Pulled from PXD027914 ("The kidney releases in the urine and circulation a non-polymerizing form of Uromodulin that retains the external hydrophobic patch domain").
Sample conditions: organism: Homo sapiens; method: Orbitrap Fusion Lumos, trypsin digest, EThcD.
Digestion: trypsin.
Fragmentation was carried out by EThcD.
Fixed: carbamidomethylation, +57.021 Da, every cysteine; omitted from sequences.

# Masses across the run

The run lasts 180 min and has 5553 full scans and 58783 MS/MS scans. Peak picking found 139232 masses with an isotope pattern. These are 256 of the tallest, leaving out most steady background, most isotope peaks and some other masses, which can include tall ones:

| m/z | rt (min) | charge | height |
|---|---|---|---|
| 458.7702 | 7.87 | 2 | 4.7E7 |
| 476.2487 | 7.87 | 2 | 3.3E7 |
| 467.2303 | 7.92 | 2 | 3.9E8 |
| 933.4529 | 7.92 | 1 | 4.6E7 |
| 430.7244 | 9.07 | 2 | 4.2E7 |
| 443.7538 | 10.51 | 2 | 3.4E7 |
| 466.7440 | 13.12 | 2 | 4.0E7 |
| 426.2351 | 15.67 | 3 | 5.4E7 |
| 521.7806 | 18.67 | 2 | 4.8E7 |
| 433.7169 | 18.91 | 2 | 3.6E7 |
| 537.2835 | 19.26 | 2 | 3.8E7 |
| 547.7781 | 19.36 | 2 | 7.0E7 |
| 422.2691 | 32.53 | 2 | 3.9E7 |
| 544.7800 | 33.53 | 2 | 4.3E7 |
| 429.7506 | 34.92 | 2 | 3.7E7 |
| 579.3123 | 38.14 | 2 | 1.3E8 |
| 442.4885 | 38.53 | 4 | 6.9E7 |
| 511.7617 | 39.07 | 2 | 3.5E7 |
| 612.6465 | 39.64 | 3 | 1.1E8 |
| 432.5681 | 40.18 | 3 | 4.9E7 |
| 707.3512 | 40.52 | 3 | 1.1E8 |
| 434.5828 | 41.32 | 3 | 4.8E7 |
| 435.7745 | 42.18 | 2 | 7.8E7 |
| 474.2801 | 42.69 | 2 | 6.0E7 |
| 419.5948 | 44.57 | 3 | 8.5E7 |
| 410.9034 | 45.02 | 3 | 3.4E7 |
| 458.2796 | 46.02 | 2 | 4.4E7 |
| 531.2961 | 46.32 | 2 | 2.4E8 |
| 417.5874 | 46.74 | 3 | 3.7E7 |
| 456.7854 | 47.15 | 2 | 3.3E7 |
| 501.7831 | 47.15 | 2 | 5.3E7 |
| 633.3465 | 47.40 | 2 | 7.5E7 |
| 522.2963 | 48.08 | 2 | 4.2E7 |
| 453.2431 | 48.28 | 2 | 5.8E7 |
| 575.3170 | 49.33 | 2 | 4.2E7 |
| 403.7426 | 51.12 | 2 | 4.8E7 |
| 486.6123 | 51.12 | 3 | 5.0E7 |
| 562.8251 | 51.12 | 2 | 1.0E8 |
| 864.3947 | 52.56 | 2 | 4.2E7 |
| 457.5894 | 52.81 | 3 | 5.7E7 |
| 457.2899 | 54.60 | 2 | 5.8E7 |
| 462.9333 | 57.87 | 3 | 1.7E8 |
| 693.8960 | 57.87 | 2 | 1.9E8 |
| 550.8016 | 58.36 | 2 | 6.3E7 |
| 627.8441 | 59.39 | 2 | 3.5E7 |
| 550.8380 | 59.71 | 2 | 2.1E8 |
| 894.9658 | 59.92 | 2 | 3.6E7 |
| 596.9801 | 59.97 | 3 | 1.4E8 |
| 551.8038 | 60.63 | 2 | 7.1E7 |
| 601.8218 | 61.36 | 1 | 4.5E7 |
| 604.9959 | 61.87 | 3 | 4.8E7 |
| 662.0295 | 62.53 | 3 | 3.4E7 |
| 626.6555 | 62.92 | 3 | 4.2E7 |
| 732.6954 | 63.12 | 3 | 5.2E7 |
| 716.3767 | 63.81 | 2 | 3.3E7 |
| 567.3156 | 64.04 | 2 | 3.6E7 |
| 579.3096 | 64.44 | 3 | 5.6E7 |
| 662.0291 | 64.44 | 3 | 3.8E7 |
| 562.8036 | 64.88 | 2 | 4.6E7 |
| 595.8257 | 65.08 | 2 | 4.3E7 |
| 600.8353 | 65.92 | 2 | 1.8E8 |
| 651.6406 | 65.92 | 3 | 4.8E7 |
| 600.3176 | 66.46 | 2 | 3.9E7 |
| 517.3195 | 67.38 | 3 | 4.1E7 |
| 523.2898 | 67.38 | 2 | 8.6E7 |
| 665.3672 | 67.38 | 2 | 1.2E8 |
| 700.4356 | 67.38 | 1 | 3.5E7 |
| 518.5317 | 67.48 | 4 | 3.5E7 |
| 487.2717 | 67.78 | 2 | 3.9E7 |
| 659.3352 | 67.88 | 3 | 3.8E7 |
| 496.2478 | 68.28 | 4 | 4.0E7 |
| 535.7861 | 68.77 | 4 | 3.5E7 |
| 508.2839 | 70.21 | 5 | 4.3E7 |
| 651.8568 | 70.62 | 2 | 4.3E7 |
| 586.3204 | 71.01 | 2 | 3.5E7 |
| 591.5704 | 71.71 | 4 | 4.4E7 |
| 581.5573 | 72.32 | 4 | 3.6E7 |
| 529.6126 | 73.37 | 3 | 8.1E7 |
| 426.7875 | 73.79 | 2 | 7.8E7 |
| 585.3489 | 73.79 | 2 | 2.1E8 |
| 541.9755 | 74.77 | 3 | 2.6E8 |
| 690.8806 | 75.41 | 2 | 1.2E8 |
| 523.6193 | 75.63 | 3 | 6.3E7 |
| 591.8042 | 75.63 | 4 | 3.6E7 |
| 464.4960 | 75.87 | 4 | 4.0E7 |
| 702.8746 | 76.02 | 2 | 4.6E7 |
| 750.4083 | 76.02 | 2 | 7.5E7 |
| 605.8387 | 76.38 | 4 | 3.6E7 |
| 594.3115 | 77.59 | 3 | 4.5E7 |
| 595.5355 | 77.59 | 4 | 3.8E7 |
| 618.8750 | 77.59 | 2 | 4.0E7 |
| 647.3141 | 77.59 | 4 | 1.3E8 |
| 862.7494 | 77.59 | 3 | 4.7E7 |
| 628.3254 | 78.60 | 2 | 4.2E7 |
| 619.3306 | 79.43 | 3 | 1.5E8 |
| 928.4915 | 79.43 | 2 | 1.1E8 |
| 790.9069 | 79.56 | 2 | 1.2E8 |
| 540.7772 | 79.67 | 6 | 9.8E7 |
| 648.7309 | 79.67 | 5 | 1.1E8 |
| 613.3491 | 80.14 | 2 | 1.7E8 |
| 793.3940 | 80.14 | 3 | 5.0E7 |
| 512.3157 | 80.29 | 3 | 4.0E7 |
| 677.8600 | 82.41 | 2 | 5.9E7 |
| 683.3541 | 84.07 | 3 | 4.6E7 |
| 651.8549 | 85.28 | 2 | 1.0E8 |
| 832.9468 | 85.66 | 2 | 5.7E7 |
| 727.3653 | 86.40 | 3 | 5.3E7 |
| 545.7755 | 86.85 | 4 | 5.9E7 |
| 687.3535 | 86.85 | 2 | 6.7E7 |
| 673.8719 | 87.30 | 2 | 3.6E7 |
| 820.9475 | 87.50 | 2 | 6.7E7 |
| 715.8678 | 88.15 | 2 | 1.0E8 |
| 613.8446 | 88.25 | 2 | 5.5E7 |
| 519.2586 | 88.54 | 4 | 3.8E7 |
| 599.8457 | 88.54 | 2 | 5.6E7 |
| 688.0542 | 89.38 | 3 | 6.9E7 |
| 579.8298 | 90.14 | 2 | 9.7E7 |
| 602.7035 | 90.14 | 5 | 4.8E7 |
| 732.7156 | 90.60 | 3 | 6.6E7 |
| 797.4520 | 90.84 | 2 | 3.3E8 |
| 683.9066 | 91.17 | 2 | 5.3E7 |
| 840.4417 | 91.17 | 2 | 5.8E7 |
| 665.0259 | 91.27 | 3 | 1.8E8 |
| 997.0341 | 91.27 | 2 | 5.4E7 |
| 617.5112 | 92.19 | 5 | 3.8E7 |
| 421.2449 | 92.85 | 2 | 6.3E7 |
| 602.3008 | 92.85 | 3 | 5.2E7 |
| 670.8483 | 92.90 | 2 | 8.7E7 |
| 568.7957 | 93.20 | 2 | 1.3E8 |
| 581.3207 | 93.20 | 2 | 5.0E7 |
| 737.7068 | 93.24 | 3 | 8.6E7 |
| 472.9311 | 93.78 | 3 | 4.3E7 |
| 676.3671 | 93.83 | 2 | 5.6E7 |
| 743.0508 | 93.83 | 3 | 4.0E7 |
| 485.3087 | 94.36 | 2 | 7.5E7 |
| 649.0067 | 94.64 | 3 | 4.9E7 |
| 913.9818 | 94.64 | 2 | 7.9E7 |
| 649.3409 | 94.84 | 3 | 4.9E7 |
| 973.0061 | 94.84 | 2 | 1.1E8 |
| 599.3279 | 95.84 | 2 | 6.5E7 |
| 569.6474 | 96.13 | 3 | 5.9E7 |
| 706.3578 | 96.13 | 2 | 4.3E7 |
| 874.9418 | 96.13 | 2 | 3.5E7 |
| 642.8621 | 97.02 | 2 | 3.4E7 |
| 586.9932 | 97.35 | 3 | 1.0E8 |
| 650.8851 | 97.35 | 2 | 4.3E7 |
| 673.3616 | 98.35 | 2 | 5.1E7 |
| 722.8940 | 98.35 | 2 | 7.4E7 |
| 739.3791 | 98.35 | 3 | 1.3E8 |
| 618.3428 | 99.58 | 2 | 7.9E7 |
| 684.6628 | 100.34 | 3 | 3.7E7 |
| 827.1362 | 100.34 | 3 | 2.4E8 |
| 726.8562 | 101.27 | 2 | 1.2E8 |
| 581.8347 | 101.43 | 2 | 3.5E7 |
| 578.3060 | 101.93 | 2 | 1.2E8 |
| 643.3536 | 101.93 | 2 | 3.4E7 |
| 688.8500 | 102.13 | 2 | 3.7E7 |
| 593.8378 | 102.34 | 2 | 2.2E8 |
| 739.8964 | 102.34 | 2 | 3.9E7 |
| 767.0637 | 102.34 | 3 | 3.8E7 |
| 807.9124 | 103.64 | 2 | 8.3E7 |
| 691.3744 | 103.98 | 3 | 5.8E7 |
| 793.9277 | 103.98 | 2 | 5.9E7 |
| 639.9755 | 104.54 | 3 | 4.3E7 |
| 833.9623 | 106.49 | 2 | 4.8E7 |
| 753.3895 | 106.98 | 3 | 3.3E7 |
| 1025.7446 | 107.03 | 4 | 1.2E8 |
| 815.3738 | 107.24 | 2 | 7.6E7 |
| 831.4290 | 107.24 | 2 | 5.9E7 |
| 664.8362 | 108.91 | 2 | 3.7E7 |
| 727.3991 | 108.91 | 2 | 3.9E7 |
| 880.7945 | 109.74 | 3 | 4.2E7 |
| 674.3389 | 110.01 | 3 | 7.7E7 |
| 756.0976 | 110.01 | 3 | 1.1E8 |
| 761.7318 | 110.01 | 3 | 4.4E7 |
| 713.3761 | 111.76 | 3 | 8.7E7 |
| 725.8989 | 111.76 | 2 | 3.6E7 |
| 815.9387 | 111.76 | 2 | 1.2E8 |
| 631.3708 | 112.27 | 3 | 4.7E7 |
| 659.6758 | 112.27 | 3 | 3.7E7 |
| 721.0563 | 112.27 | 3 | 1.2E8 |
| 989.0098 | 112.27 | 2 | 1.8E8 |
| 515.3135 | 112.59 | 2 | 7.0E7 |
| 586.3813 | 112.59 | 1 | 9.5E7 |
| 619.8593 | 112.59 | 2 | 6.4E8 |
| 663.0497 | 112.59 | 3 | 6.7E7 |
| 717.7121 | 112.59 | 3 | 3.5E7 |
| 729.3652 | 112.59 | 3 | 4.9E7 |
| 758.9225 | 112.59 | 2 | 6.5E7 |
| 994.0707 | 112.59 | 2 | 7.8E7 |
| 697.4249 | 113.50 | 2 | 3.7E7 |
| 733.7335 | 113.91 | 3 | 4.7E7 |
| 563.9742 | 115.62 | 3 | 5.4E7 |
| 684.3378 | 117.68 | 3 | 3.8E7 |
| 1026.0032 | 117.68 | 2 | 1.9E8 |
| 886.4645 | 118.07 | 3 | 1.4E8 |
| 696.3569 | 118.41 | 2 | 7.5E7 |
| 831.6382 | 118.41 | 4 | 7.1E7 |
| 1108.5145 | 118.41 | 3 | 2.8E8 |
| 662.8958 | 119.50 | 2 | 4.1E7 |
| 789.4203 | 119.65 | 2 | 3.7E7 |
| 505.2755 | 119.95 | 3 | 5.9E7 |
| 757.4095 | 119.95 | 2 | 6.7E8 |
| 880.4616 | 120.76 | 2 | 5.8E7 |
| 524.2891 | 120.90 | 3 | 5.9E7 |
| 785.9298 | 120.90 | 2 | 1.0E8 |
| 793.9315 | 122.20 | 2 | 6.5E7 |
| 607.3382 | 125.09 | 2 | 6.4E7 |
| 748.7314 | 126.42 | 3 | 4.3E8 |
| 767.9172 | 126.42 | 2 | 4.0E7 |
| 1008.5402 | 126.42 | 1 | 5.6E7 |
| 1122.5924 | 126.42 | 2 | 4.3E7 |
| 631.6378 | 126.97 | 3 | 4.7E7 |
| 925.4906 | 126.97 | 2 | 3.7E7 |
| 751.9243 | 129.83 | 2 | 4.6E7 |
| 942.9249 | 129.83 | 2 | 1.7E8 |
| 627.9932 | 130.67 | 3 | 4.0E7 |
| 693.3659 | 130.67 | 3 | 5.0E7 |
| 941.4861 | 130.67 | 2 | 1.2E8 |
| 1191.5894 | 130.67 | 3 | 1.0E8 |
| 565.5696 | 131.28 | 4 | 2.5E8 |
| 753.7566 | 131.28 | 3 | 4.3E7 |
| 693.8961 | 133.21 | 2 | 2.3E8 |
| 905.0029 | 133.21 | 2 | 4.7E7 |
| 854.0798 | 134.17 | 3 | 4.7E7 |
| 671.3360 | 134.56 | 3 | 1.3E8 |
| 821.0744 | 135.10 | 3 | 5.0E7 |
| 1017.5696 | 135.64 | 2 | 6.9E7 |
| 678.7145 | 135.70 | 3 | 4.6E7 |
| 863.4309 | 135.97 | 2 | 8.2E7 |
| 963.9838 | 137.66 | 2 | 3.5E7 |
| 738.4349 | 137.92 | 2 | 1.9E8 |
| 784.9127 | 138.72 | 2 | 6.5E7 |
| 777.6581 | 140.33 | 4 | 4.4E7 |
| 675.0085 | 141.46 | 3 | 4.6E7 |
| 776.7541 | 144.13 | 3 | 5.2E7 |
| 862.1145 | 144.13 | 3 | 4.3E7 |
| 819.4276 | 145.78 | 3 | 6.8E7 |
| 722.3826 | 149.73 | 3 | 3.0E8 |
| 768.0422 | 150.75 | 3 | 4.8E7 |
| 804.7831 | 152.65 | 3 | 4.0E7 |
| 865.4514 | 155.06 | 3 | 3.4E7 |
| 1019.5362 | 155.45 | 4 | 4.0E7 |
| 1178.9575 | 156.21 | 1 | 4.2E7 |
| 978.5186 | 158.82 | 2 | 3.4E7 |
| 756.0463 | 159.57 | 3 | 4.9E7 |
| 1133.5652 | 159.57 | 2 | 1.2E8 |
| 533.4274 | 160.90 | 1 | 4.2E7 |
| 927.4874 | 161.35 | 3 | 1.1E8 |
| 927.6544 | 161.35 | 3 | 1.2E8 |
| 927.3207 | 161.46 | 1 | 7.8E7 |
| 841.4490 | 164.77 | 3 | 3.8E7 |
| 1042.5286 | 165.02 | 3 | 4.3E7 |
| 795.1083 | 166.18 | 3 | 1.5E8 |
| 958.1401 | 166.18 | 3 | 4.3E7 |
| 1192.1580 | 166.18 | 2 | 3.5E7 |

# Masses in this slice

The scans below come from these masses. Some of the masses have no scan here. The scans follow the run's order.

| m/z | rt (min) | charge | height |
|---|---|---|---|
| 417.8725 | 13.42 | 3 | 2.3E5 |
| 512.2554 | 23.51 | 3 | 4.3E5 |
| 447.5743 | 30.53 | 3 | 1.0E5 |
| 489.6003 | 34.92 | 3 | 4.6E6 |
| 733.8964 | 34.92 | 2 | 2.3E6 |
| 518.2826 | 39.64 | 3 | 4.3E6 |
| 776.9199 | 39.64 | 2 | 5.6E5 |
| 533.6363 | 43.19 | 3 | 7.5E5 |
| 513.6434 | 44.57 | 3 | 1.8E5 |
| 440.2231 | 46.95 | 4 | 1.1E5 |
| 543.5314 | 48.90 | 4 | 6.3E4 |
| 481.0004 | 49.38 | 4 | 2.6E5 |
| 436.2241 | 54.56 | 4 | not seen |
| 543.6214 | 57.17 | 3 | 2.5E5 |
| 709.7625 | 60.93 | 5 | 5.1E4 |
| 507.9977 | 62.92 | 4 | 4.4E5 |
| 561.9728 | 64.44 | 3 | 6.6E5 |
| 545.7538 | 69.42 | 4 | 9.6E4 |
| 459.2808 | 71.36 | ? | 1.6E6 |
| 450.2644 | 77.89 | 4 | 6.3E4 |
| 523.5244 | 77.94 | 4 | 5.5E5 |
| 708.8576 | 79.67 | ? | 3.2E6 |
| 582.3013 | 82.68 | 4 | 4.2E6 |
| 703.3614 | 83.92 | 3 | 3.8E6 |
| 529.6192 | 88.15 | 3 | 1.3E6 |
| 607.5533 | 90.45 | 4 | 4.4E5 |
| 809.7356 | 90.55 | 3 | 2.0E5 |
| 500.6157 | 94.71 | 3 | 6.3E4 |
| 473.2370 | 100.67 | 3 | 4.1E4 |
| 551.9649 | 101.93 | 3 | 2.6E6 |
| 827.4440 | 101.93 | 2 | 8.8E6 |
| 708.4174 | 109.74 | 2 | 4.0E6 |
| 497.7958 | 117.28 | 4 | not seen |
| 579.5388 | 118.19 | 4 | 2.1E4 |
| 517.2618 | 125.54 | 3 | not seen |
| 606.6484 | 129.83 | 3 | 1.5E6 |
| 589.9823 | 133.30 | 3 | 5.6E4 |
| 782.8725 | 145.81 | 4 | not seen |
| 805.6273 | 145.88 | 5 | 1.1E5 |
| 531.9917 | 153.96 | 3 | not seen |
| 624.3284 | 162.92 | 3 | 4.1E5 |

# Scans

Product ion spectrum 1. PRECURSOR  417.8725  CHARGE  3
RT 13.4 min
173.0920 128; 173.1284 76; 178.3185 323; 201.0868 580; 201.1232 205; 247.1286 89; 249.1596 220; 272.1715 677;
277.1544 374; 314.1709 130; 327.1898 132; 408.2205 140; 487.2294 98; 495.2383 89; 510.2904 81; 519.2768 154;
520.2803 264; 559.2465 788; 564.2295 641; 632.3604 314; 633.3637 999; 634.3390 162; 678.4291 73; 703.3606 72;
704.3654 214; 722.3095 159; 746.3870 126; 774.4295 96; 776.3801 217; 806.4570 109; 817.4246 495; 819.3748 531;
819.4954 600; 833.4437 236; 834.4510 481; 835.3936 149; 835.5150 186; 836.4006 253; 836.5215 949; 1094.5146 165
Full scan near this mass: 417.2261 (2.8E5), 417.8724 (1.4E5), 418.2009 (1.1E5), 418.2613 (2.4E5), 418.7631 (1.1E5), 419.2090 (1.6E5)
Matched peaks: 495.2383 y7^2+, 836.4006 z6, 487.2294 z7^2+, 1094.5146 c8, 835.3936 y6-NH3
Call: YVHPHWEQR
Confidence: 0.25
Alternative assignments: none of these 0.75

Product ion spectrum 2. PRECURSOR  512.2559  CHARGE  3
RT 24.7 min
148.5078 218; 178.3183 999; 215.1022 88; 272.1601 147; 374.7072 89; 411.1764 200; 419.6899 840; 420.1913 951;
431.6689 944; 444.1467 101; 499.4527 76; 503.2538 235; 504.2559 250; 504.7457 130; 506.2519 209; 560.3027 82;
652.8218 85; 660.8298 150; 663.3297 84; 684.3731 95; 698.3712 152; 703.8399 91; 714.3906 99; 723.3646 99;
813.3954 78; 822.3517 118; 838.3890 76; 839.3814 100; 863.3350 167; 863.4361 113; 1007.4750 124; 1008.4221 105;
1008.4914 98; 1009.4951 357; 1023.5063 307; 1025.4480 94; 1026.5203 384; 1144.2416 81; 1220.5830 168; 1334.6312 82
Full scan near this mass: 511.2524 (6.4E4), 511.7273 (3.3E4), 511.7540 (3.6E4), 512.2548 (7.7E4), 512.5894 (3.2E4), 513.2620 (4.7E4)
Matched peaks: 714.3906 y6, 660.8298 y11^2+, 698.3712 z6, 813.3954 z7, 652.8218 z11^2+, 215.1022 b2, 560.3027 c5, 723.3646 c6, 838.3890 c7, 1220.5830 c10, 1334.6312 c11, 506.2519 parent-H2O^3+
Call: VDTINYDRPENAK
Confidence: 0.99

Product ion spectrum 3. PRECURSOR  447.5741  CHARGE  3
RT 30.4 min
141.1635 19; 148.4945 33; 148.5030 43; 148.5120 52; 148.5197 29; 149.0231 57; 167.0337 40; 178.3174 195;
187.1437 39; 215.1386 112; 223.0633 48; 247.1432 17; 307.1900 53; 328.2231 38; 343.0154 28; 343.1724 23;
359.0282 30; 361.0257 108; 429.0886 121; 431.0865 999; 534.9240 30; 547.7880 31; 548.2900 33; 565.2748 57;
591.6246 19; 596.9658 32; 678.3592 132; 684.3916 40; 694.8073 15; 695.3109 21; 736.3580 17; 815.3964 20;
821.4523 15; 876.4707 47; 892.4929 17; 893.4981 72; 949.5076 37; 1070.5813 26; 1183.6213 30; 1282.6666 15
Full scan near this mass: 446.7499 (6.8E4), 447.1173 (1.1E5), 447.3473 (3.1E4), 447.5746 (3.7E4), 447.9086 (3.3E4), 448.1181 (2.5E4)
Matched peaks: 547.7880 y9^2+, 684.3916 z6, 821.4523 z7, 949.5076 z8, 247.1432 b2, 1183.6213 c10, 695.3109 b6-NH3, 548.2900 y9^2+ isotope
Call: FVEQHAVQLNR
Confidence: 0.65
Alternative assignments: none of these 0.35

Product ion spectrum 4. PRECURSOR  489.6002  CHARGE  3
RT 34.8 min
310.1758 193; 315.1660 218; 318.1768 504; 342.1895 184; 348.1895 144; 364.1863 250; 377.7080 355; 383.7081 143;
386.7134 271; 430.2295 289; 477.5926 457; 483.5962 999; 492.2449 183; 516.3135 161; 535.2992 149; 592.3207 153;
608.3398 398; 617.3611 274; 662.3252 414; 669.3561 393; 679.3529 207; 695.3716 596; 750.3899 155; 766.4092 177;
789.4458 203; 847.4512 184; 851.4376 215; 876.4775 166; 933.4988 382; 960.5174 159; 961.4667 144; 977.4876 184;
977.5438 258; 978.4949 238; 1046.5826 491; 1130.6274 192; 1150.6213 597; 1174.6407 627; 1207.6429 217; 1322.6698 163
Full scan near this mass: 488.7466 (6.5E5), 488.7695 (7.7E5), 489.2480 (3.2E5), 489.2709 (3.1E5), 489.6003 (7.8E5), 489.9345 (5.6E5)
Matched peaks: 310.1758 y2, 608.3398 y5, 695.3716 y6, 348.1895 y6^2+, 766.4092 y7, 383.7081 y7^2+, 535.2992 z4, 592.3207 z5, 679.3529 z6, 750.3899 z7, 851.4376 z8, 1150.6213 z11, 1207.6429 z12, 1322.6698 z13, 386.7134 b8^2+, 430.2295 b9^2+, 318.1768 c3, 516.3135 c5, 617.3611 c6, 789.4458 c8, 876.4775 c9, 933.4988 c10, 1046.5826 c11, 1174.6407 c12, 669.3561 c13^2+, 342.1895 b7-H2O^2+, 377.7080 b8-H2O^2+, 483.5962 parent-H2O^3+
Call: KDGVVTTASGLQYK
Confidence: 0.99

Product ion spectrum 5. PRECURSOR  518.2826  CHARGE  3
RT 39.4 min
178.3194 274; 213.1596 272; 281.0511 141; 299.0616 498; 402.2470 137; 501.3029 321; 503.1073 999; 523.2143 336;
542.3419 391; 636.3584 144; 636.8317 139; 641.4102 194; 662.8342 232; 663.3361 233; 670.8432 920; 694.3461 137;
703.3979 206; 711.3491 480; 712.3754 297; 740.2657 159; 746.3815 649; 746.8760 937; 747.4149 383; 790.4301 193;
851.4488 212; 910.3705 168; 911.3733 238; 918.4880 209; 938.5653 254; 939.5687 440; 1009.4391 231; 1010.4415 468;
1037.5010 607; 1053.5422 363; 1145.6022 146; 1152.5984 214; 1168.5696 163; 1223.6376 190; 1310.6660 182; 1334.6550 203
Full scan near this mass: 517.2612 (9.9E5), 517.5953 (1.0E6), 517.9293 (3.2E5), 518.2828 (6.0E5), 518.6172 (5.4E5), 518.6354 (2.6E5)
Matched peaks: 670.8432 y13^2+, 402.2470 z4, 636.3584 z6, 851.4488 z8, 1053.5422 z10, 1168.5696 z11, 662.8342 z13^2+, 213.1596 b2, 501.3029 c5, 703.3979 c7, 790.4301 c8, 918.4880 c9, 1152.5984 c11, 1223.6376 c12, 1310.6660 c13, 712.3754 c14^2+, 663.3361 z13^2+ isotope
Call: LVGVDTTSQHPASLK
Confidence: 0.99

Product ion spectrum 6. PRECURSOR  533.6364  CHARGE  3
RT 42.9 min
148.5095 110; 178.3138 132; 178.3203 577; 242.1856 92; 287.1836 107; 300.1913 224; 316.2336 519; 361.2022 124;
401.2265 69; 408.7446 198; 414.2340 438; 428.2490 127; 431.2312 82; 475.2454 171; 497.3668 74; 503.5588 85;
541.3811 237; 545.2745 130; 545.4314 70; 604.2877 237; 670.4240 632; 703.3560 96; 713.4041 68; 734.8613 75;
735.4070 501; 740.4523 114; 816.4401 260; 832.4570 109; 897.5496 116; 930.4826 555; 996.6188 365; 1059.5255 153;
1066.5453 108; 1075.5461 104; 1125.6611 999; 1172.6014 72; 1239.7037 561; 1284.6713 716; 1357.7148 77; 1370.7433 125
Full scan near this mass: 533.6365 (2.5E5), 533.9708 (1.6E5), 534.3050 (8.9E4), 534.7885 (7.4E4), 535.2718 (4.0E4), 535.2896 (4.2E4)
Matched peaks: 832.4570 y7, 1075.5461 y9, 1172.6014 y10, 1357.7148 y12, 361.2022 z3, 475.2454 z4, 604.2877 z5, 703.3560 z6, 816.4401 z7, 930.4826 z8, 1059.5255 z9, 1284.6713 z11, 242.1856 b2, 316.2336 c3, 541.3811 c5, 670.4240 c6, 897.5496 c8, 996.6188 c9, 1125.6611 c10, 1239.7037 c11, 1370.7433 c12, 735.4070 c13^2+
Call: IKGKPENIVENMVK
Confidence: 0.99

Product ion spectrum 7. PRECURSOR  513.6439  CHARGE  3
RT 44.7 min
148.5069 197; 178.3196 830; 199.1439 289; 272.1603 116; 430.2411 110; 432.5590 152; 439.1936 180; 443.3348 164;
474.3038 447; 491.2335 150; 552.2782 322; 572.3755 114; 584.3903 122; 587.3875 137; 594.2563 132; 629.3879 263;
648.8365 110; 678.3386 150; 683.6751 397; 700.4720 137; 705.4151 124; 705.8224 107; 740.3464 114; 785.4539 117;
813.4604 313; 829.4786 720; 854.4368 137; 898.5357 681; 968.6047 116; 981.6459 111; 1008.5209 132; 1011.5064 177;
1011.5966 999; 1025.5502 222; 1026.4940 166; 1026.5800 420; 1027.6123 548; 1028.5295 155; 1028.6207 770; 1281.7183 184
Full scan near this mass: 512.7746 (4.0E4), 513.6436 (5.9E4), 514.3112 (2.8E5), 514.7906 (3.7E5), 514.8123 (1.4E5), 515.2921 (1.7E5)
Matched peaks: 430.2411 z4, 1281.7183 z12, 443.3348 c4, 572.3755 c5, 700.4720 c6, 981.6459 c9, 705.4151 c13^2+, 474.3038 b9-NH3^2+
Call: LKALEKIPAEVEAK
Confidence: 0.90

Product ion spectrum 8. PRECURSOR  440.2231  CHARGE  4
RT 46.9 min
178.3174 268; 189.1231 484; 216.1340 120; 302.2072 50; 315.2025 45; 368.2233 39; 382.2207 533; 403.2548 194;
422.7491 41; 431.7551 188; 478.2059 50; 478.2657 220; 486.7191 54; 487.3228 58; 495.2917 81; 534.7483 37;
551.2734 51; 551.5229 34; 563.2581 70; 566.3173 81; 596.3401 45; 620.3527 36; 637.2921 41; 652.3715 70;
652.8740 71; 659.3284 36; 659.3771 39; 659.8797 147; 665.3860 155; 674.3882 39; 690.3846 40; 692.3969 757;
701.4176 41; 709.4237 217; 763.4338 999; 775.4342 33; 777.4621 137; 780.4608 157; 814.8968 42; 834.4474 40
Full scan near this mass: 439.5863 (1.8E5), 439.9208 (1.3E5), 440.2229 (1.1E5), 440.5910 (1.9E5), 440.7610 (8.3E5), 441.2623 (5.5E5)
Matched peaks: 690.3846 y6, 478.2059 b8^2+, 534.7483 b9^2+, 563.2581 b10^2+, 486.7191 c8^2+, 637.2921 c11^2+, 814.8968 c14^2+
Call: GREM[Oxidation]AHQELGMELLK
Confidence: 0.90

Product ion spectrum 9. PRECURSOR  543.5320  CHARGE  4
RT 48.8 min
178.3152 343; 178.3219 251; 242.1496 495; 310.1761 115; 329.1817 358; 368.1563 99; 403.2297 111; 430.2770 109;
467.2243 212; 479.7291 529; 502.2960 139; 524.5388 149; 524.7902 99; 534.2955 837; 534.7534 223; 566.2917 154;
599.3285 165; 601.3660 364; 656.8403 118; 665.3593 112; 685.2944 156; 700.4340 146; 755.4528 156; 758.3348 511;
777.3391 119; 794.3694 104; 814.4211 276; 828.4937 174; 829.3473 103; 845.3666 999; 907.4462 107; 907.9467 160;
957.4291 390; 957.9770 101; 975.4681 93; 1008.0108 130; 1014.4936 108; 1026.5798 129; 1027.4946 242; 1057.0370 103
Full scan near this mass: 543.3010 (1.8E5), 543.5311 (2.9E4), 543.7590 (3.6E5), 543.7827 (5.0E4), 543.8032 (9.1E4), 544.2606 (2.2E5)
Matched peaks: 975.4681 z9, 430.2770 c4, 599.3285 c11^2+, 656.8403 c12^2+, 907.4462 c17^2+, 957.9770 c18^2+, 907.9467 c17^2+ isotope
Call: KNVAEPPHLGHDEGAMLTVR
Confidence: 0.90
Another precursor seems to contribute: GAISGEFDYK (2+, m/z 543.76): 242.1496 b3, 310.1761 y2, 329.1817 b4, 758.3348 y6, 777.3391 b8, 845.3666 y7

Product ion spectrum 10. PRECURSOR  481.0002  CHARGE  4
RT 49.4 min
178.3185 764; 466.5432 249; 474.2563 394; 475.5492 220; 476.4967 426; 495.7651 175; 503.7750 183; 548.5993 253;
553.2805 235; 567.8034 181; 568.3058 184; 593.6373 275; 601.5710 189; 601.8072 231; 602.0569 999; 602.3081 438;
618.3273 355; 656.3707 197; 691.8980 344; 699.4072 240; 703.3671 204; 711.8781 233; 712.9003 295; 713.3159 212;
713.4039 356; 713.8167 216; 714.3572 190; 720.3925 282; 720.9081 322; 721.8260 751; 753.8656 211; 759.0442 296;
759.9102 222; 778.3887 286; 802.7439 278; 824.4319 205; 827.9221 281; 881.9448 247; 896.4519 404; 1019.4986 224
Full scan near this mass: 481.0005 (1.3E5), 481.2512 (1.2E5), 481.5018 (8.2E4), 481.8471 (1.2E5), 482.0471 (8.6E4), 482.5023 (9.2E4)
Matched peaks: 503.7750 y9^2+, 567.8034 y10^2+, 618.3273 y11^2+, 593.6373 y16^3+, 495.7651 z9^2+, 759.9102 z14^2+, 824.4319 z15^2+, 881.9448 z16^2+, 703.3671 c7, 1019.4986 c10, 714.3572 c14^2+, 778.3887 c15^2+, 827.9221 c16^2+, 896.4519 c17^2+, 476.4967 parent-H2O^4+, 568.3058 y10^2+ isotope
Call: AADELSVTQSALSHQVHK
Confidence: 0.50
Alternative assignments: AADELSVTQSAISHQVHK 0.50
Mass alone cannot separate the I and L versions.

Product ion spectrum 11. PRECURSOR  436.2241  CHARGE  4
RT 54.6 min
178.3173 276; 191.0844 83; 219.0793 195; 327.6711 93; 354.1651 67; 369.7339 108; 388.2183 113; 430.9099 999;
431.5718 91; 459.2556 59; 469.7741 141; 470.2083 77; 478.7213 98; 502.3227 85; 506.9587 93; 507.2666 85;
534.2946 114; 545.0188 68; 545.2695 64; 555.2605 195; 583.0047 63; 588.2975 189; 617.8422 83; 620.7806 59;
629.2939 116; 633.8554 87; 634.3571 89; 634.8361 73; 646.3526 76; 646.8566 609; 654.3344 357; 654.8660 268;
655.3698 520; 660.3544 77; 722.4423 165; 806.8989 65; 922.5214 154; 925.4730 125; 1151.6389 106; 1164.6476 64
Against scan 8, this peptide measures about 16.00 Da lighter. Shifted by that mass, divided by the ion's charge: that scan's b8^2+ to 470.2083, b10^2+ to 555.2605, c8^2+ to 478.7213, c11^2+ to 629.2939, c14^2+ to 806.8989.
Matched peaks: 502.3227 y4, 634.8361 y11^2+, 470.2083 b8^2+, 555.2605 b10^2+, 620.7806 b11^2+, 478.7213 c8^2+, 629.2939 c11^2+, 806.8989 c14^2+
Call: GREMAHQELGMELLK
Confidence: 0.90

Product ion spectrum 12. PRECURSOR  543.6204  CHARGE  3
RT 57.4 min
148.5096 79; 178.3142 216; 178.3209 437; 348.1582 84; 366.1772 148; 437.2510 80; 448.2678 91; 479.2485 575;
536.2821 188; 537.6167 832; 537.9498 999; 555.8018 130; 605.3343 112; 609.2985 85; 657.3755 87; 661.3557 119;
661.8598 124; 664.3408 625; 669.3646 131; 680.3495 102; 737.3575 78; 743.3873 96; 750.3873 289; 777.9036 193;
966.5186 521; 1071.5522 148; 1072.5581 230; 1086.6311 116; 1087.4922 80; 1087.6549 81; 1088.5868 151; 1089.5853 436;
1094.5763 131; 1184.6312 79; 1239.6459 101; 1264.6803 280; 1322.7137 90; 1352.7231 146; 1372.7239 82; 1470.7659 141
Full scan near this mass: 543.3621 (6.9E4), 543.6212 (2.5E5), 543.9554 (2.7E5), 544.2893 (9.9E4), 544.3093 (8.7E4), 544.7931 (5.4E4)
Matched peaks: 657.3755 y5, 555.8018 y9^2+, 605.3343 y10^2+, 669.3646 y12^2+, 966.5186 z8, 1094.5763 z9, 1264.6803 z11, 661.3557 z12^2+, 366.1772 c3, 536.2821 c5, 664.3408 c6, 1239.6459 c11, 1352.7231 c12, 750.3873 c13^2+, 1322.7137 z12+H, 537.6167 parent-H2O^3+, 537.9498 parent-H2O^3+ isotope, 661.8598 z12^2+ isotope
Call: QYGAVQEPVHILM[Oxidation]K
Confidence: 0.99

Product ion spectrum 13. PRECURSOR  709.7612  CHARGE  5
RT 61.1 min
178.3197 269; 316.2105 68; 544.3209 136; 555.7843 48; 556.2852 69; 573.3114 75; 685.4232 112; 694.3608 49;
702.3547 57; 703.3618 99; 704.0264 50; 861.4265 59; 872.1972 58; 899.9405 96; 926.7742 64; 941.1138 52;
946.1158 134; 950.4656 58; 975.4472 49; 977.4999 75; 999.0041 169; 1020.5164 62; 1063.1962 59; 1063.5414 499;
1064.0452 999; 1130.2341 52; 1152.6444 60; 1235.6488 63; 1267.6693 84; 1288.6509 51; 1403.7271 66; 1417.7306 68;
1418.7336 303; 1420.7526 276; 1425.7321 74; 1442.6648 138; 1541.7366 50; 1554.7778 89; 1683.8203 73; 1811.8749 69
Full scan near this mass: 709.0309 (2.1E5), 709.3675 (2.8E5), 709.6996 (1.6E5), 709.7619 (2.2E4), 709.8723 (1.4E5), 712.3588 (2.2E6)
Matched peaks: none made
Call: unknown

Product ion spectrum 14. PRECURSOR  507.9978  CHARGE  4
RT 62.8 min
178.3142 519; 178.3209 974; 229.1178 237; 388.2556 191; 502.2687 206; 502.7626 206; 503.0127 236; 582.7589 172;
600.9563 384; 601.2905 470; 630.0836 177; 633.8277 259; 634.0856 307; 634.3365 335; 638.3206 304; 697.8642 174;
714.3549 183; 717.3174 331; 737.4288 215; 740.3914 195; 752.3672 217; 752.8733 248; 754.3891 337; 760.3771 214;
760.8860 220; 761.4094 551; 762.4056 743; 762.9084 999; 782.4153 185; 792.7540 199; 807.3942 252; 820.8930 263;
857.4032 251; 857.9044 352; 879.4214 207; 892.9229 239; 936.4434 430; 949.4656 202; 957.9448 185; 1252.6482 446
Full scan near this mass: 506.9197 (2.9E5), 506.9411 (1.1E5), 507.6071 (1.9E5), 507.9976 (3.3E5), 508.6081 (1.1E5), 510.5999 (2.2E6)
Matched peaks: 600.9563 y15^3+, 717.3174 z6, 582.7589 z9^2+, 857.4032 z14^2+, 892.9229 z15^2+, 229.1178 b2, 737.4288 c7, 714.3549 c12^2+, 807.3942 c13^2+, 879.4214 c15^2+, 936.4434 c16^2+, 601.2905 y15^3+ isotope, 857.9044 z14^2+ isotope
Call: VEAIVAHEYFHNWSGNR
Confidence: 0.99

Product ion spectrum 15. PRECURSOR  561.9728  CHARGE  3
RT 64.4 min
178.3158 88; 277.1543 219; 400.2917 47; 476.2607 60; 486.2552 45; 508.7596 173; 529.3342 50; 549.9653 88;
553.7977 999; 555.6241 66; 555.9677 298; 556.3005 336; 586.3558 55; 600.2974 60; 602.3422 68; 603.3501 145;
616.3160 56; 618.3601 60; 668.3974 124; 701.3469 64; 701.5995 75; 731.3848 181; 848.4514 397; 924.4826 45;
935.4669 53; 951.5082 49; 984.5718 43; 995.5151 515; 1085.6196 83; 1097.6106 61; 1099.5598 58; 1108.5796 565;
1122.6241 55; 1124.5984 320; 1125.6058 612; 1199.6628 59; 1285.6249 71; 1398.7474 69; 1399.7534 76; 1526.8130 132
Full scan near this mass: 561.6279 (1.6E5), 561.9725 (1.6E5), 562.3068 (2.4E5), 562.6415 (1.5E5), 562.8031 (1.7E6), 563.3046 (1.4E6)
Matched peaks: 616.3160 y5, 508.7596 y9^2+, 486.2552 z4, 600.2974 z5, 701.3469 z6, 1099.5598 z10, 1285.6249 z12, 668.3974 b7, 400.2917 c4, 529.3342 c5, 586.3558 c6, 984.5718 c10, 1085.6196 c11, 1199.6628 c12, 1398.7474 c14, 1526.8130 c15, 555.9677 parent-H2O^3+, 556.3005 parent-NH3^3+, 1399.7534 c14 isotope
Call: VGIIEGVPTTTNAQQR
Confidence: 0.99

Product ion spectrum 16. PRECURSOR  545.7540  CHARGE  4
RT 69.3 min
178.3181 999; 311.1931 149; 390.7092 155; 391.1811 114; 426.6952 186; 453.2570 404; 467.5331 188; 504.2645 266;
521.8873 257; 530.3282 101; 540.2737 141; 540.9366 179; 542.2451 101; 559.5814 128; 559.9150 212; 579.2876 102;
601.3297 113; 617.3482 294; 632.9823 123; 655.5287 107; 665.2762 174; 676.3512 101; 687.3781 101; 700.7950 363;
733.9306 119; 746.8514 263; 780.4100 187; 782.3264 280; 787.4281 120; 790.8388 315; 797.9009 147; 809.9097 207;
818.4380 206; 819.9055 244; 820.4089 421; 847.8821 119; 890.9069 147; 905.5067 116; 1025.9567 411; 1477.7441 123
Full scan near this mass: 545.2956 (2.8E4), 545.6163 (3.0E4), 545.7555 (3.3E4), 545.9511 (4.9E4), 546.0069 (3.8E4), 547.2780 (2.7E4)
Matched peaks: 391.1811 y3, 504.2645 y4, 617.3482 y5, 780.4100 y6, 390.7092 y6^2+, 601.3297 z5, 542.2451 b9^2+, 665.2762 b11^2+, 700.7950 b12^2+, 467.5331 b12^3+, 782.3264 b13^2+, 521.8873 b13^3+, 559.5814 b14^3+, 311.1931 c2, 790.8388 c13^2+, 1025.9567 c17^2+, 559.9150 b14^3+ isotope
Call: HRCPICSTAMDAYLLDEK
Confidence: 0.90

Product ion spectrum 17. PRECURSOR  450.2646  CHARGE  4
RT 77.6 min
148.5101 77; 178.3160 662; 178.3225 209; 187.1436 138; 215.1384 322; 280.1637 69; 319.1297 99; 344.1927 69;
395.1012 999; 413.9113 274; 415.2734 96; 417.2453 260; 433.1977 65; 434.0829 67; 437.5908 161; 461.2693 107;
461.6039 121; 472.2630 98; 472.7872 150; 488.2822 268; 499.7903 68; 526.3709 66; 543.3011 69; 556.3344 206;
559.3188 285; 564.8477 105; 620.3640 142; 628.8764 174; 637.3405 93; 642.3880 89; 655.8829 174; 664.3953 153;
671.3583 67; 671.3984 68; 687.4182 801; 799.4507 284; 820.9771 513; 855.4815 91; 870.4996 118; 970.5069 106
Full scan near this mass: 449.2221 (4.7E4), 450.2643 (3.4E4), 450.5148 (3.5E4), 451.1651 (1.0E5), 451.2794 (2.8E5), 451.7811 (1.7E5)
Matched peaks: 417.2453 y3, 488.2822 y4, 559.3188 y5, 280.1637 y5^2+, 344.1927 y6^2+, 472.2630 z4, 543.3011 z5, 671.3583 z6, 855.4815 z8, 970.5069 z9, 637.3405 z11^2+, 799.4507 z14^2+, 499.7903 b9^2+, 556.3344 b10^2+, 620.3640 b11^2+, 413.9113 b11^3+, 655.8829 b12^2+, 437.5908 b12^3+, 461.2693 b13^3+, 526.3709 c5, 415.2734 c7^2+, 472.7872 c8^2+, 564.8477 c10^2+, 628.8764 c11^2+, 664.3953 c12^2+, 820.9771 c15^2+, 461.6039 b13^3+ isotope
Call: LAKPVRFDALQAALER
Confidence: 0.99

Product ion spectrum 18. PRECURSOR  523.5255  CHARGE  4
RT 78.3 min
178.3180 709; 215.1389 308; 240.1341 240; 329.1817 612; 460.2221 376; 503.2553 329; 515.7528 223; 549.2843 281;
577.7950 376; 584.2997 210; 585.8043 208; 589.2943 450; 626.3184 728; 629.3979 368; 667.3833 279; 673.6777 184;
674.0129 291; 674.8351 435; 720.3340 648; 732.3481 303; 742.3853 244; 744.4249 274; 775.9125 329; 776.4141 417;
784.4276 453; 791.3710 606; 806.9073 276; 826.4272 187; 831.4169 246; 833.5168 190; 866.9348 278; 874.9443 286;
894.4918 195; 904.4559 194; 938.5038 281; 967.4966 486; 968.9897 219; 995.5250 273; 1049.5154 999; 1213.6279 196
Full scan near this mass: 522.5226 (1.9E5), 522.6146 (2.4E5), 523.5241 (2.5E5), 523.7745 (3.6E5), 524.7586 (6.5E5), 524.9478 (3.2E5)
Matched peaks: 585.8043 y11^2+, 874.9443 y17^2+, 626.3184 y18^3+, 549.2843 z10^2+, 577.7950 z11^2+, 674.8351 z13^2+, 732.3481 z14^2+, 831.4169 z16^2+, 866.9348 z17^2+, 215.1389 b2, 629.3979 c6, 744.4249 c7, 938.5038 c9, 995.5250 c10, 1213.6279 c12, 742.3853 c15^2+, 806.9073 c16^2+, 967.4966 c19^2+, 904.4559 b9-NH3
Call: TLQAVVDHGGFAQAAEALHR
Confidence: 0.99

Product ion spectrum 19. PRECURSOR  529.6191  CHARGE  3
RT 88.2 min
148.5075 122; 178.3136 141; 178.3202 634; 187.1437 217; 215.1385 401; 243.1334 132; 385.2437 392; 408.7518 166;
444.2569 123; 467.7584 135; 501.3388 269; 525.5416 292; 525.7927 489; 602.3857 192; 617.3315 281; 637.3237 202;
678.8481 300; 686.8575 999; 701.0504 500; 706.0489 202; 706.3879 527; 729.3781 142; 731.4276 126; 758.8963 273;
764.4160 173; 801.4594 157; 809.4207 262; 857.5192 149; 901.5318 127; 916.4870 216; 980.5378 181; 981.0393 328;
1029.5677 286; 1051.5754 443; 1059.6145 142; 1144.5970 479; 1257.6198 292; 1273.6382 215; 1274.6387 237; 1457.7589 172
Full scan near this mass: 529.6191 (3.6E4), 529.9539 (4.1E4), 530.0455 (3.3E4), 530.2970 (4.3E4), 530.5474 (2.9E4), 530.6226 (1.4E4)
Matched peaks: 1273.6382 y11, 637.3237 y11^2+, 686.8575 y12^2+, 444.2569 z4, 1257.6198 z11, 678.8481 z12^2+, 215.1385 b2, 801.4594 c7, 916.4870 c8, 1029.5677 c9, 1144.5970 c10, 1457.7589 c13, 729.3781 c13^2+, 187.1437 a2, 1274.6387 y11 isotope
Call: TIVFVSHDLDEALK
Confidence: 0.99

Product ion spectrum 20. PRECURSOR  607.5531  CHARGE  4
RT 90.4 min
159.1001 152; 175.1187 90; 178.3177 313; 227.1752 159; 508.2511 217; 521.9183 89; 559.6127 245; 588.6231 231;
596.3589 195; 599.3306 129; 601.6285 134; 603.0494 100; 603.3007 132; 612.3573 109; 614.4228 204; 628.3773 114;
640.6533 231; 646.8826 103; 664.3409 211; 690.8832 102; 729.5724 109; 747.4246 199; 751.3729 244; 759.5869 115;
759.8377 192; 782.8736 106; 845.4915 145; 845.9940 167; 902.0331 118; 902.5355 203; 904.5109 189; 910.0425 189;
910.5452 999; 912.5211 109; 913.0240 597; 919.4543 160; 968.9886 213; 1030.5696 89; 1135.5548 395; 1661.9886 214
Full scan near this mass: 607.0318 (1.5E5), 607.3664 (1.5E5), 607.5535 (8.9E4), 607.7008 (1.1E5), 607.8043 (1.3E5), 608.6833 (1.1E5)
Matched peaks: 175.1187 y1, 508.2511 y4, 664.3409 y6, 751.3729 y7, 159.1001 z1, 521.9183 b13^3+, 559.6127 b14^3+, 588.6231 b15^3+, 640.6533 b17^3+, 919.4543 c16^2+, 968.9886 c17^2+, 1135.5548 c20^2+, 603.0494 parent-H2O^4+, 603.3007 parent-NH3^4+
Call: HTTQRQEPDEVEILSGVFEGR
Confidence: 0.90

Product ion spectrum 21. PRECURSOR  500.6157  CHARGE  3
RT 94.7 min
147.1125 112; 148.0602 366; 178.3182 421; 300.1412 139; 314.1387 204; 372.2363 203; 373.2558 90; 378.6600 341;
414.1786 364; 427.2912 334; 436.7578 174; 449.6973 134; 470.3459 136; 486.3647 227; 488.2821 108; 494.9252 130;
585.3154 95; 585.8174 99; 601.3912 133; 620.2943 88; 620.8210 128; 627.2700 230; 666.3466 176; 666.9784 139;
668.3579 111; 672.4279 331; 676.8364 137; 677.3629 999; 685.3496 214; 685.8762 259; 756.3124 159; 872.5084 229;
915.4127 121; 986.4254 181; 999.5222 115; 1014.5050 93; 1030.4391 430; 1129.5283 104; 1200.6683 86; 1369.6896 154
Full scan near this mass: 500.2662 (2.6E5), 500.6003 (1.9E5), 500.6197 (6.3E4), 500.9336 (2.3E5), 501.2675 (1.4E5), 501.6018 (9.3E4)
Matched peaks: 1200.6683 c12
Call: AQALPGSVAFLQAAR
Confidence: 0.45
Alternative assignments: none of these 0.55
Another precursor seems to contribute: HM[Oxidation]GWVEAADLIIK (3+, m/z 500.26): 147.1125 y1, 486.3647 y4, 601.3912 y5, 627.2700 b5, 672.4279 y6, 756.3124 b6, 872.5084 y8

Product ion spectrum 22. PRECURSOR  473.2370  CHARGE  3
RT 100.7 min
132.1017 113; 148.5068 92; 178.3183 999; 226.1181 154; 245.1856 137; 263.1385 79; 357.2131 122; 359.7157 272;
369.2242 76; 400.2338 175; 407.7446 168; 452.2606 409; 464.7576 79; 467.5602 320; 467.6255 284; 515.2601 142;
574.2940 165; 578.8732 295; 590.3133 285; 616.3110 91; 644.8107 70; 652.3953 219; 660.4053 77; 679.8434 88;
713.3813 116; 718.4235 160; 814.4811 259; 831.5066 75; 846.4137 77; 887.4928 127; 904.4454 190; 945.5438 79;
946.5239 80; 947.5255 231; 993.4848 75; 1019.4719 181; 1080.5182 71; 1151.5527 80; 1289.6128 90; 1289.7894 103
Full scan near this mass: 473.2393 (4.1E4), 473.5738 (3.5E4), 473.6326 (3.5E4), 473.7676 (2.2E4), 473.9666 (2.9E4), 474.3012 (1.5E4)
Matched peaks: 616.3110 y11^2+, 904.4454 z8, 1019.4719 z9, 400.2338 c3, 515.2601 c4, 846.4137 c7, 993.4848 c8, 1080.5182 c9, 1151.5527 c10, 644.8107 c11^2+, 574.2940 z5+H, 467.5602 parent-NH3^3+
Call: WPVDLMSFSAHK
Confidence: 0.99

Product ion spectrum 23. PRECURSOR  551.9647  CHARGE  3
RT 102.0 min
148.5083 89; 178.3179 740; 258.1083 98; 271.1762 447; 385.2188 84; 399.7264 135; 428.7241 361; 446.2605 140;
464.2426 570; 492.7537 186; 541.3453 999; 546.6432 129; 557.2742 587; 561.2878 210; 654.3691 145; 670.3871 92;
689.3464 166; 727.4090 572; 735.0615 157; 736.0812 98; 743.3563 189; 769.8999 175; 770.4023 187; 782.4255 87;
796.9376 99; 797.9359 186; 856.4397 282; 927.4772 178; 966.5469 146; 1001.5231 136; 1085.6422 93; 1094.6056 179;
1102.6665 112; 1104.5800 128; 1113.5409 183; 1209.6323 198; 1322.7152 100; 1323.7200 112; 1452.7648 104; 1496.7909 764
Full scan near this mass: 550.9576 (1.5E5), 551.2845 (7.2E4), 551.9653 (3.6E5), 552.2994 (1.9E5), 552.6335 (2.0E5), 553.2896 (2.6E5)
Matched peaks: 541.3453 y5, 271.1762 y5^2+, 670.3871 y6, 727.4090 y7, 399.7264 y8^2+, 654.3691 z6, 782.4255 z8, 966.5469 z10, 1094.6056 z11, 1209.6323 z12, 1322.7152 z13, 769.8999 z15^2+, 743.3563 b7, 856.4397 b8, 927.4772 b9, 1113.5409 b11, 446.2605 c4, 561.2878 c5, 689.3464 c6, 1001.5231 c10, 1496.7909 c15, 1323.7200 z13+H, 1452.7648 z14+H, 258.1083 int(AGE), 770.4023 z15^2+ isotope
Call: VSELDQALAGEPLVGR
Confidence: 0.99

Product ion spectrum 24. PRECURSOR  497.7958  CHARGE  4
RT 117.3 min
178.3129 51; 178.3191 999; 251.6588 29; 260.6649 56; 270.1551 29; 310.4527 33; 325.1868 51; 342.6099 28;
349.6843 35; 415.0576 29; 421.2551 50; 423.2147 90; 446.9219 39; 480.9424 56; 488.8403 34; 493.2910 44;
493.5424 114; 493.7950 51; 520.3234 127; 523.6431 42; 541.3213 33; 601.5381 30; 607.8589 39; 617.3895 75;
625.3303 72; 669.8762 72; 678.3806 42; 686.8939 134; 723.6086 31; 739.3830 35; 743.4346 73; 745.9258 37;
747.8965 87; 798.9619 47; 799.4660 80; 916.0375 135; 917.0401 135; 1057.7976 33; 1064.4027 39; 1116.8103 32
Matched peaks: 421.2551 y3, 520.3234 y4, 260.6649 y4^2+, 617.3895 z5, 798.9619 z15^2+, 678.3806 b13^2+, 607.8589 c11^2+, 686.8939 c13^2+, 743.4346 c14^2+, 916.0375 c17^2+, 493.2910 parent-H2O^4+, 493.5424 parent-NH3^4+, 493.7950 parent-NH3^4+ isotope, 799.4660 z15^2+ isotope
Call: VYLTLKPAPVDTGIVFVR
Confidence: 0.90

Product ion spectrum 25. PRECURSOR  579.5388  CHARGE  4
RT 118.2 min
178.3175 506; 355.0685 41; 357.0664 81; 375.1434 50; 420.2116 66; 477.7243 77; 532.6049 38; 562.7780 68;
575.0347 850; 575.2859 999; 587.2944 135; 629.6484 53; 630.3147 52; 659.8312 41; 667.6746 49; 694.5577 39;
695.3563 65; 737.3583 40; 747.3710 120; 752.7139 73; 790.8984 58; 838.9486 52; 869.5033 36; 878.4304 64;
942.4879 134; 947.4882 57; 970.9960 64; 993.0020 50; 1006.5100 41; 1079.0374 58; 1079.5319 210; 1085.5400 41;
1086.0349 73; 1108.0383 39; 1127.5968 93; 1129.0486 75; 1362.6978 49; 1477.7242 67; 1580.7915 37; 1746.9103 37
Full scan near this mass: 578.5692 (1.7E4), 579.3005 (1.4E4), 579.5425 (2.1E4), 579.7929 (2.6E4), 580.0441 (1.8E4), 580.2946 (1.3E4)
Matched peaks: 532.6049 y14^3+, 629.6484 y16^3+, 420.2116 z7^2+, 477.7243 z8^2+, 1085.5400 z18^2+, 737.3583 c5, 1362.6978 c11, 1477.7242 c12, 1746.9103 c14, 942.4879 c15^2+, 970.9960 c16^2+, 1079.5319 c18^2+, 375.1434 y3-NH3, 1580.7915 z14+H, 575.0347 parent-H2O^4+, 575.2859 parent-NH3^4+, 1086.0349 z18^2+ isotope
Call: EWLQYLLANDVDRLHGCGR
Confidence: 0.99

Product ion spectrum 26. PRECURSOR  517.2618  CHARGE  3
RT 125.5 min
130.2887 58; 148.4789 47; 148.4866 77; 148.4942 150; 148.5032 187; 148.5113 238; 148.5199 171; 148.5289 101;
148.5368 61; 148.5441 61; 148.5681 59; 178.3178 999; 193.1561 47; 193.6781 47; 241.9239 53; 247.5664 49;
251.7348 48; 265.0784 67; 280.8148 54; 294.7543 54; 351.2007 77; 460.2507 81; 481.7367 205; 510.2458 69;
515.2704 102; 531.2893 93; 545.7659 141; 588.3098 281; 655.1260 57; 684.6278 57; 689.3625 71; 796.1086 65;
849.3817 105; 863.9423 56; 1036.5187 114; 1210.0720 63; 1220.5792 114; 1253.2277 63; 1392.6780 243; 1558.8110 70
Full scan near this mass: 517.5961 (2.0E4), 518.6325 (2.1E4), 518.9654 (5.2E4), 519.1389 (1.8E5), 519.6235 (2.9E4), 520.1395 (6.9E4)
Matched peaks: 460.2507 y4, 531.2893 y5, 588.3098 y6, 351.2007 y7^2+, 515.2704 z5, 1220.5792 z12, 849.3817 b8, 1036.5187 c10, 1392.6780 c14
Call: IAEDMFAALGAGDLR
Confidence: 0.90

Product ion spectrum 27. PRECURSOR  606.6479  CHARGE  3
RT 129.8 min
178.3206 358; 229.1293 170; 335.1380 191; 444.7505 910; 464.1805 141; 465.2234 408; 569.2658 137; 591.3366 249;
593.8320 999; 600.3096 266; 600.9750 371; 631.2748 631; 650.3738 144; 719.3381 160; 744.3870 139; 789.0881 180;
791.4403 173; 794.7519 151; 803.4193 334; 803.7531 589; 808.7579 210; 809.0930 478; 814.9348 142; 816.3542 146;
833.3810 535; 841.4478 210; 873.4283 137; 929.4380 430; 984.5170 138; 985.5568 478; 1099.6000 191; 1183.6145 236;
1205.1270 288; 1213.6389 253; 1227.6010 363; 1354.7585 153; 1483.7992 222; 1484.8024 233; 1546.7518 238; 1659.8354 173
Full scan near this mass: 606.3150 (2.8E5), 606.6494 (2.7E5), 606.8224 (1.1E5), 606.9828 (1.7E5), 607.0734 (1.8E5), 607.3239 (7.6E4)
Matched peaks: none made
Call: unassigned

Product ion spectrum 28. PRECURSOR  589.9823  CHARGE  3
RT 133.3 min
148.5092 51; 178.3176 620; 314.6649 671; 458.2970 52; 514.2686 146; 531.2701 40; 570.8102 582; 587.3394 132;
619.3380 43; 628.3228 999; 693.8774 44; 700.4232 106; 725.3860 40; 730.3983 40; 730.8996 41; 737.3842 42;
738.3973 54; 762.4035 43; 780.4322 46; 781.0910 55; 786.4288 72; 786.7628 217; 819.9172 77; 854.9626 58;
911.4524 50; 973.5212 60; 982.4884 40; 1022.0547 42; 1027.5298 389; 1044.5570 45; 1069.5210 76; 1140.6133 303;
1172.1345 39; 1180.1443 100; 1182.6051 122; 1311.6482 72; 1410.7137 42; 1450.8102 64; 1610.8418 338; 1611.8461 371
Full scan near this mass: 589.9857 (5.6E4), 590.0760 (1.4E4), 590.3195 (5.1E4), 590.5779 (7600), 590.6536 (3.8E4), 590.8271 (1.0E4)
Matched peaks: 531.2701 y4, 628.3228 y5, 314.6649 y5^2+, 725.3860 z6, 911.4524 z8, 982.4884 z9, 1069.5210 z10, 1182.6051 z11, 1311.6482 z12, 1410.7137 z13, 762.4035 z14^2+, 819.9172 z15^2+, 1027.5298 b10, 1140.6133 b11, 458.2970 c4, 587.3394 c5, 700.4232 c6, 973.5212 c9, 1044.5570 c10, 1450.8102 c14, 1610.8418 c15, 1611.8461 c15 isotope
Call: LDLVEISADAIPPVCR
Confidence: 0.99

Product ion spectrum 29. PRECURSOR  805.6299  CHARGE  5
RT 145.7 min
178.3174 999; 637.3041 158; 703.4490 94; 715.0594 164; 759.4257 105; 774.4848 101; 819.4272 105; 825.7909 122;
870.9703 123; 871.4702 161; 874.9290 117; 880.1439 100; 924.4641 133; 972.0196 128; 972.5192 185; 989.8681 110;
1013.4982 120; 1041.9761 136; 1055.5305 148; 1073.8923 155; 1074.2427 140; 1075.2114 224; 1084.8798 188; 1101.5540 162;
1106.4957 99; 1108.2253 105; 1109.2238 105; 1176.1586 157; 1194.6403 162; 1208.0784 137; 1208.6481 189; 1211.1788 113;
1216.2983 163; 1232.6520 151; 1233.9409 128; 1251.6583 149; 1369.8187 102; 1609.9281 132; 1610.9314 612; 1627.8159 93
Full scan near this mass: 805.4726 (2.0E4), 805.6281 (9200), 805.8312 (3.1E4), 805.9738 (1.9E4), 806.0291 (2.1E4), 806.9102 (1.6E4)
Matched peaks: 637.3041 y11^2+, 874.9290 y16^2+, 1055.5305 z29^3+, 1108.2253 z31^3+, 759.4257 b21^3+, 825.7909 b24^3+, 880.1439 b25^3+, 703.4490 c6, 774.4848 c7, 1369.8187 c13, 1211.1788 c23^2+, 1194.6403 c33^3+, 1232.6520 c34^3+, 1251.6583 c35^3+
Call: KFSIPLASPAQVLDPDKNIQLGAAYLSQVHSQFNGNR
Confidence: 0.90

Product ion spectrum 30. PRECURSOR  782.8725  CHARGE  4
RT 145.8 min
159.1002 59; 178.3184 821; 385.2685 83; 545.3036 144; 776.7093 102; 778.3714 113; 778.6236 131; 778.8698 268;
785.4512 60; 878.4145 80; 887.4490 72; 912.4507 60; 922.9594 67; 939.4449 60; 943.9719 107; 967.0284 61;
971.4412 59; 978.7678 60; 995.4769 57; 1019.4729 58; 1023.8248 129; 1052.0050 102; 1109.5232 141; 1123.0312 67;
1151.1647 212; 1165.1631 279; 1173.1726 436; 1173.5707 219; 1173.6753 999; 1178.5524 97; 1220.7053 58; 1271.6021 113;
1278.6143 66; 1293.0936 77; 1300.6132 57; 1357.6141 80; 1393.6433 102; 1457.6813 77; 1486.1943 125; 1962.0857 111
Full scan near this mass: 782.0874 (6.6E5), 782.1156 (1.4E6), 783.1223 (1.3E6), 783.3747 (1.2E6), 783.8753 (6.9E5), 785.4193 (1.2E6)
Matched peaks: 939.4449 y24^3+, 159.1002 z1, 912.4507 z8, 878.4145 z15^2+, 1123.0312 z19^2+, 1293.0936 z22^2+, 995.4769 z26^3+, 545.3036 c5, 943.9719 c16^2+, 1052.0050 c18^2+, 1109.5232 c19^2+, 1486.1943 c26^2+, 778.3714 parent-H2O^4+, 778.6236 parent-NH3^4+, 778.8698 parent-NH3^4+ isotope
Call: QALSQDPQNFIDEIRNDTDHMIDASVR
Confidence: 0.85
Alternative assignments: none of these 0.15

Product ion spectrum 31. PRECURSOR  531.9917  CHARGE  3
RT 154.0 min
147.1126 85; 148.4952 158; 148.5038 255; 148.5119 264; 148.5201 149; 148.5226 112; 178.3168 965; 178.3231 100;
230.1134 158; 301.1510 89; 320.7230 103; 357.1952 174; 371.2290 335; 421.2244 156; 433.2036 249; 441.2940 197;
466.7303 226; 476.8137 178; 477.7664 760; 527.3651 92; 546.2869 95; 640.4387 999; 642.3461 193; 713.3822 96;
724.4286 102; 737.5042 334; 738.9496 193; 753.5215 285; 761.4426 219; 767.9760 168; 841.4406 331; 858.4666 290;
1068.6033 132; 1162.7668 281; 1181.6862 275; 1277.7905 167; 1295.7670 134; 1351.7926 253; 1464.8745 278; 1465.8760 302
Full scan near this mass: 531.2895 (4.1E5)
Matched peaks: 147.1126 y1, 640.4387 y6, 320.7230 y6^2+, 753.5215 y7, 441.2940 y8^2+, 476.8137 y9^2+, 527.3651 z5, 737.5042 z7, 1162.7668 z11, 1277.7905 z12, 738.9496 z14^2+, 230.1134 b2, 301.1510 b3, 642.3461 b6, 713.3822 b7, 841.4406 b8, 433.2036 c4, 546.2869 c5, 858.4666 c8, 1068.6033 c10, 1181.6862 c11, 1351.7926 c13, 1464.8745 c14, 1465.8760 c14 isotope
Call: TQADLLAQLPLLGIK
Confidence: 0.99

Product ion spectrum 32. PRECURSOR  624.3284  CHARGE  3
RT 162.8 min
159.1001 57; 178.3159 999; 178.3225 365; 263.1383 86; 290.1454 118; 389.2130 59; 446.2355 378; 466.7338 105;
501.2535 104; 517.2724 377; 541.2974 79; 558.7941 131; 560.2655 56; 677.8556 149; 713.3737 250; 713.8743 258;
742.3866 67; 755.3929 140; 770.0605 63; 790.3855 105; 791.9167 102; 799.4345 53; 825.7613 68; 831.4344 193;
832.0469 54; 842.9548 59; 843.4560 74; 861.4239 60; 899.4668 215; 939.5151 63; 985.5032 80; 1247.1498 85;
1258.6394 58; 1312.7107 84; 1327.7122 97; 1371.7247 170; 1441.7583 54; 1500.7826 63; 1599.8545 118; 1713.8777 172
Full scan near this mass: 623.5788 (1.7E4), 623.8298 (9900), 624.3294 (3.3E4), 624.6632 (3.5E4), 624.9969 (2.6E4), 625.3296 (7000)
Matched peaks: 290.1454 y2, 389.2130 y3, 446.2355 y4, 517.2724 y5, 790.3855 y7, 861.4239 y8, 466.7338 y9^2+, 558.7941 y11^2+, 842.9548 y16^2+, 159.1001 z1, 501.2535 z5, 1312.7107 z13, 1441.7583 z14, 899.4668 z17^2+, 755.3929 b7, 939.5151 b9, 560.2655 c5, 1258.6394 c12, 1371.7247 c13, 1713.8777 c17, 843.4560 y16^2+ isotope
Call: GELNELVLAAACIAGVDR
Confidence: 0.40
Alternative assignments: GEINELVLAAACIAGVDR 0.40; GEINEIVLAAACIAGVDR 0.15
Mass alone cannot separate the I and L versions.

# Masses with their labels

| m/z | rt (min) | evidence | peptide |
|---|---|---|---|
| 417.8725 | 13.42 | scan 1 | YVHPHWEQR (only a guess) |
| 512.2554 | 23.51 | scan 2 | VDTINYDRPENAK |
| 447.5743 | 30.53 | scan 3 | FVEQHAVQLNR (uncertain) |
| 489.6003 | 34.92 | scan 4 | KDGVVTTASGLQYK |
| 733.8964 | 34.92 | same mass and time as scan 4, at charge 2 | KDGVVTTASGLQYK |
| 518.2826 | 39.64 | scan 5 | LVGVDTTSQHPASLK |
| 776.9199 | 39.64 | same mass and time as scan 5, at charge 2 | LVGVDTTSQHPASLK |
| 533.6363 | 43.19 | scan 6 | IKGKPENIVENMVK |
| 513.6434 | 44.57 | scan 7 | LKALEKIPAEVEAK |
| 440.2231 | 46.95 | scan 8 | GREM[Oxidation]AHQELGMELLK |
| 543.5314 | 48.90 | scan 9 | KNVAEPPHLGHDEGAMLTVR |
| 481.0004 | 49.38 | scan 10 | AADELSVTQSALSHQVHK (I or L uncertain) |
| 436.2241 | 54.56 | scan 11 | GREMAHQELGMELLK |
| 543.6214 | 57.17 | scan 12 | QYGAVQEPVHILM[Oxidation]K |
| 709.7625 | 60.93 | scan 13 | not assigned |
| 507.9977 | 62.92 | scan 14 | VEAIVAHEYFHNWSGNR |
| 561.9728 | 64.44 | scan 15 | VGIIEGVPTTTNAQQR |
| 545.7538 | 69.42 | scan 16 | HRCPICSTAMDAYLLDEK |
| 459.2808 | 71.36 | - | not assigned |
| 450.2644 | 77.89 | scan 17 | LAKPVRFDALQAALER |
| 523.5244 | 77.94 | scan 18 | TLQAVVDHGGFAQAAEALHR |
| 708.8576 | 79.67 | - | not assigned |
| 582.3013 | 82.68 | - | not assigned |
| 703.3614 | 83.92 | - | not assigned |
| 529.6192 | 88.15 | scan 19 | TIVFVSHDLDEALK |
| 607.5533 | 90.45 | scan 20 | HTTQRQEPDEVEILSGVFEGR |
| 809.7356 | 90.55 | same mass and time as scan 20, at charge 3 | HTTQRQEPDEVEILSGVFEGR |
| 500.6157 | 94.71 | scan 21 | AQALPGSVAFLQAAR (only a guess) |
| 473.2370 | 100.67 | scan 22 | WPVDLMSFSAHK |
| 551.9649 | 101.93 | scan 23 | VSELDQALAGEPLVGR |
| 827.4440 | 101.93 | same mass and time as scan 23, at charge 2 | VSELDQALAGEPLVGR |
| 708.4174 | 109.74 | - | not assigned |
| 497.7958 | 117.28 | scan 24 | VYLTLKPAPVDTGIVFVR |
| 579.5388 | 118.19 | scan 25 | EWLQYLLANDVDRLHGCGR |
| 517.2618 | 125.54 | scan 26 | IAEDMFAALGAGDLR |
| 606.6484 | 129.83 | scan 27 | not assigned |
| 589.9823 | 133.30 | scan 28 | LDLVEISADAIPPVCR |
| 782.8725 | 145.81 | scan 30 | QALSQDPQNFIDEIRNDTDHMIDASVR |
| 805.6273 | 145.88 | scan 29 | KFSIPLASPAQVLDPDKNIQLGAAYLSQVHSQFNGNR |
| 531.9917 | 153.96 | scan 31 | TQADLLAQLPLLGIK |
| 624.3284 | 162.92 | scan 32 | GELNELVLAAACIAGVDR (I or L uncertain) |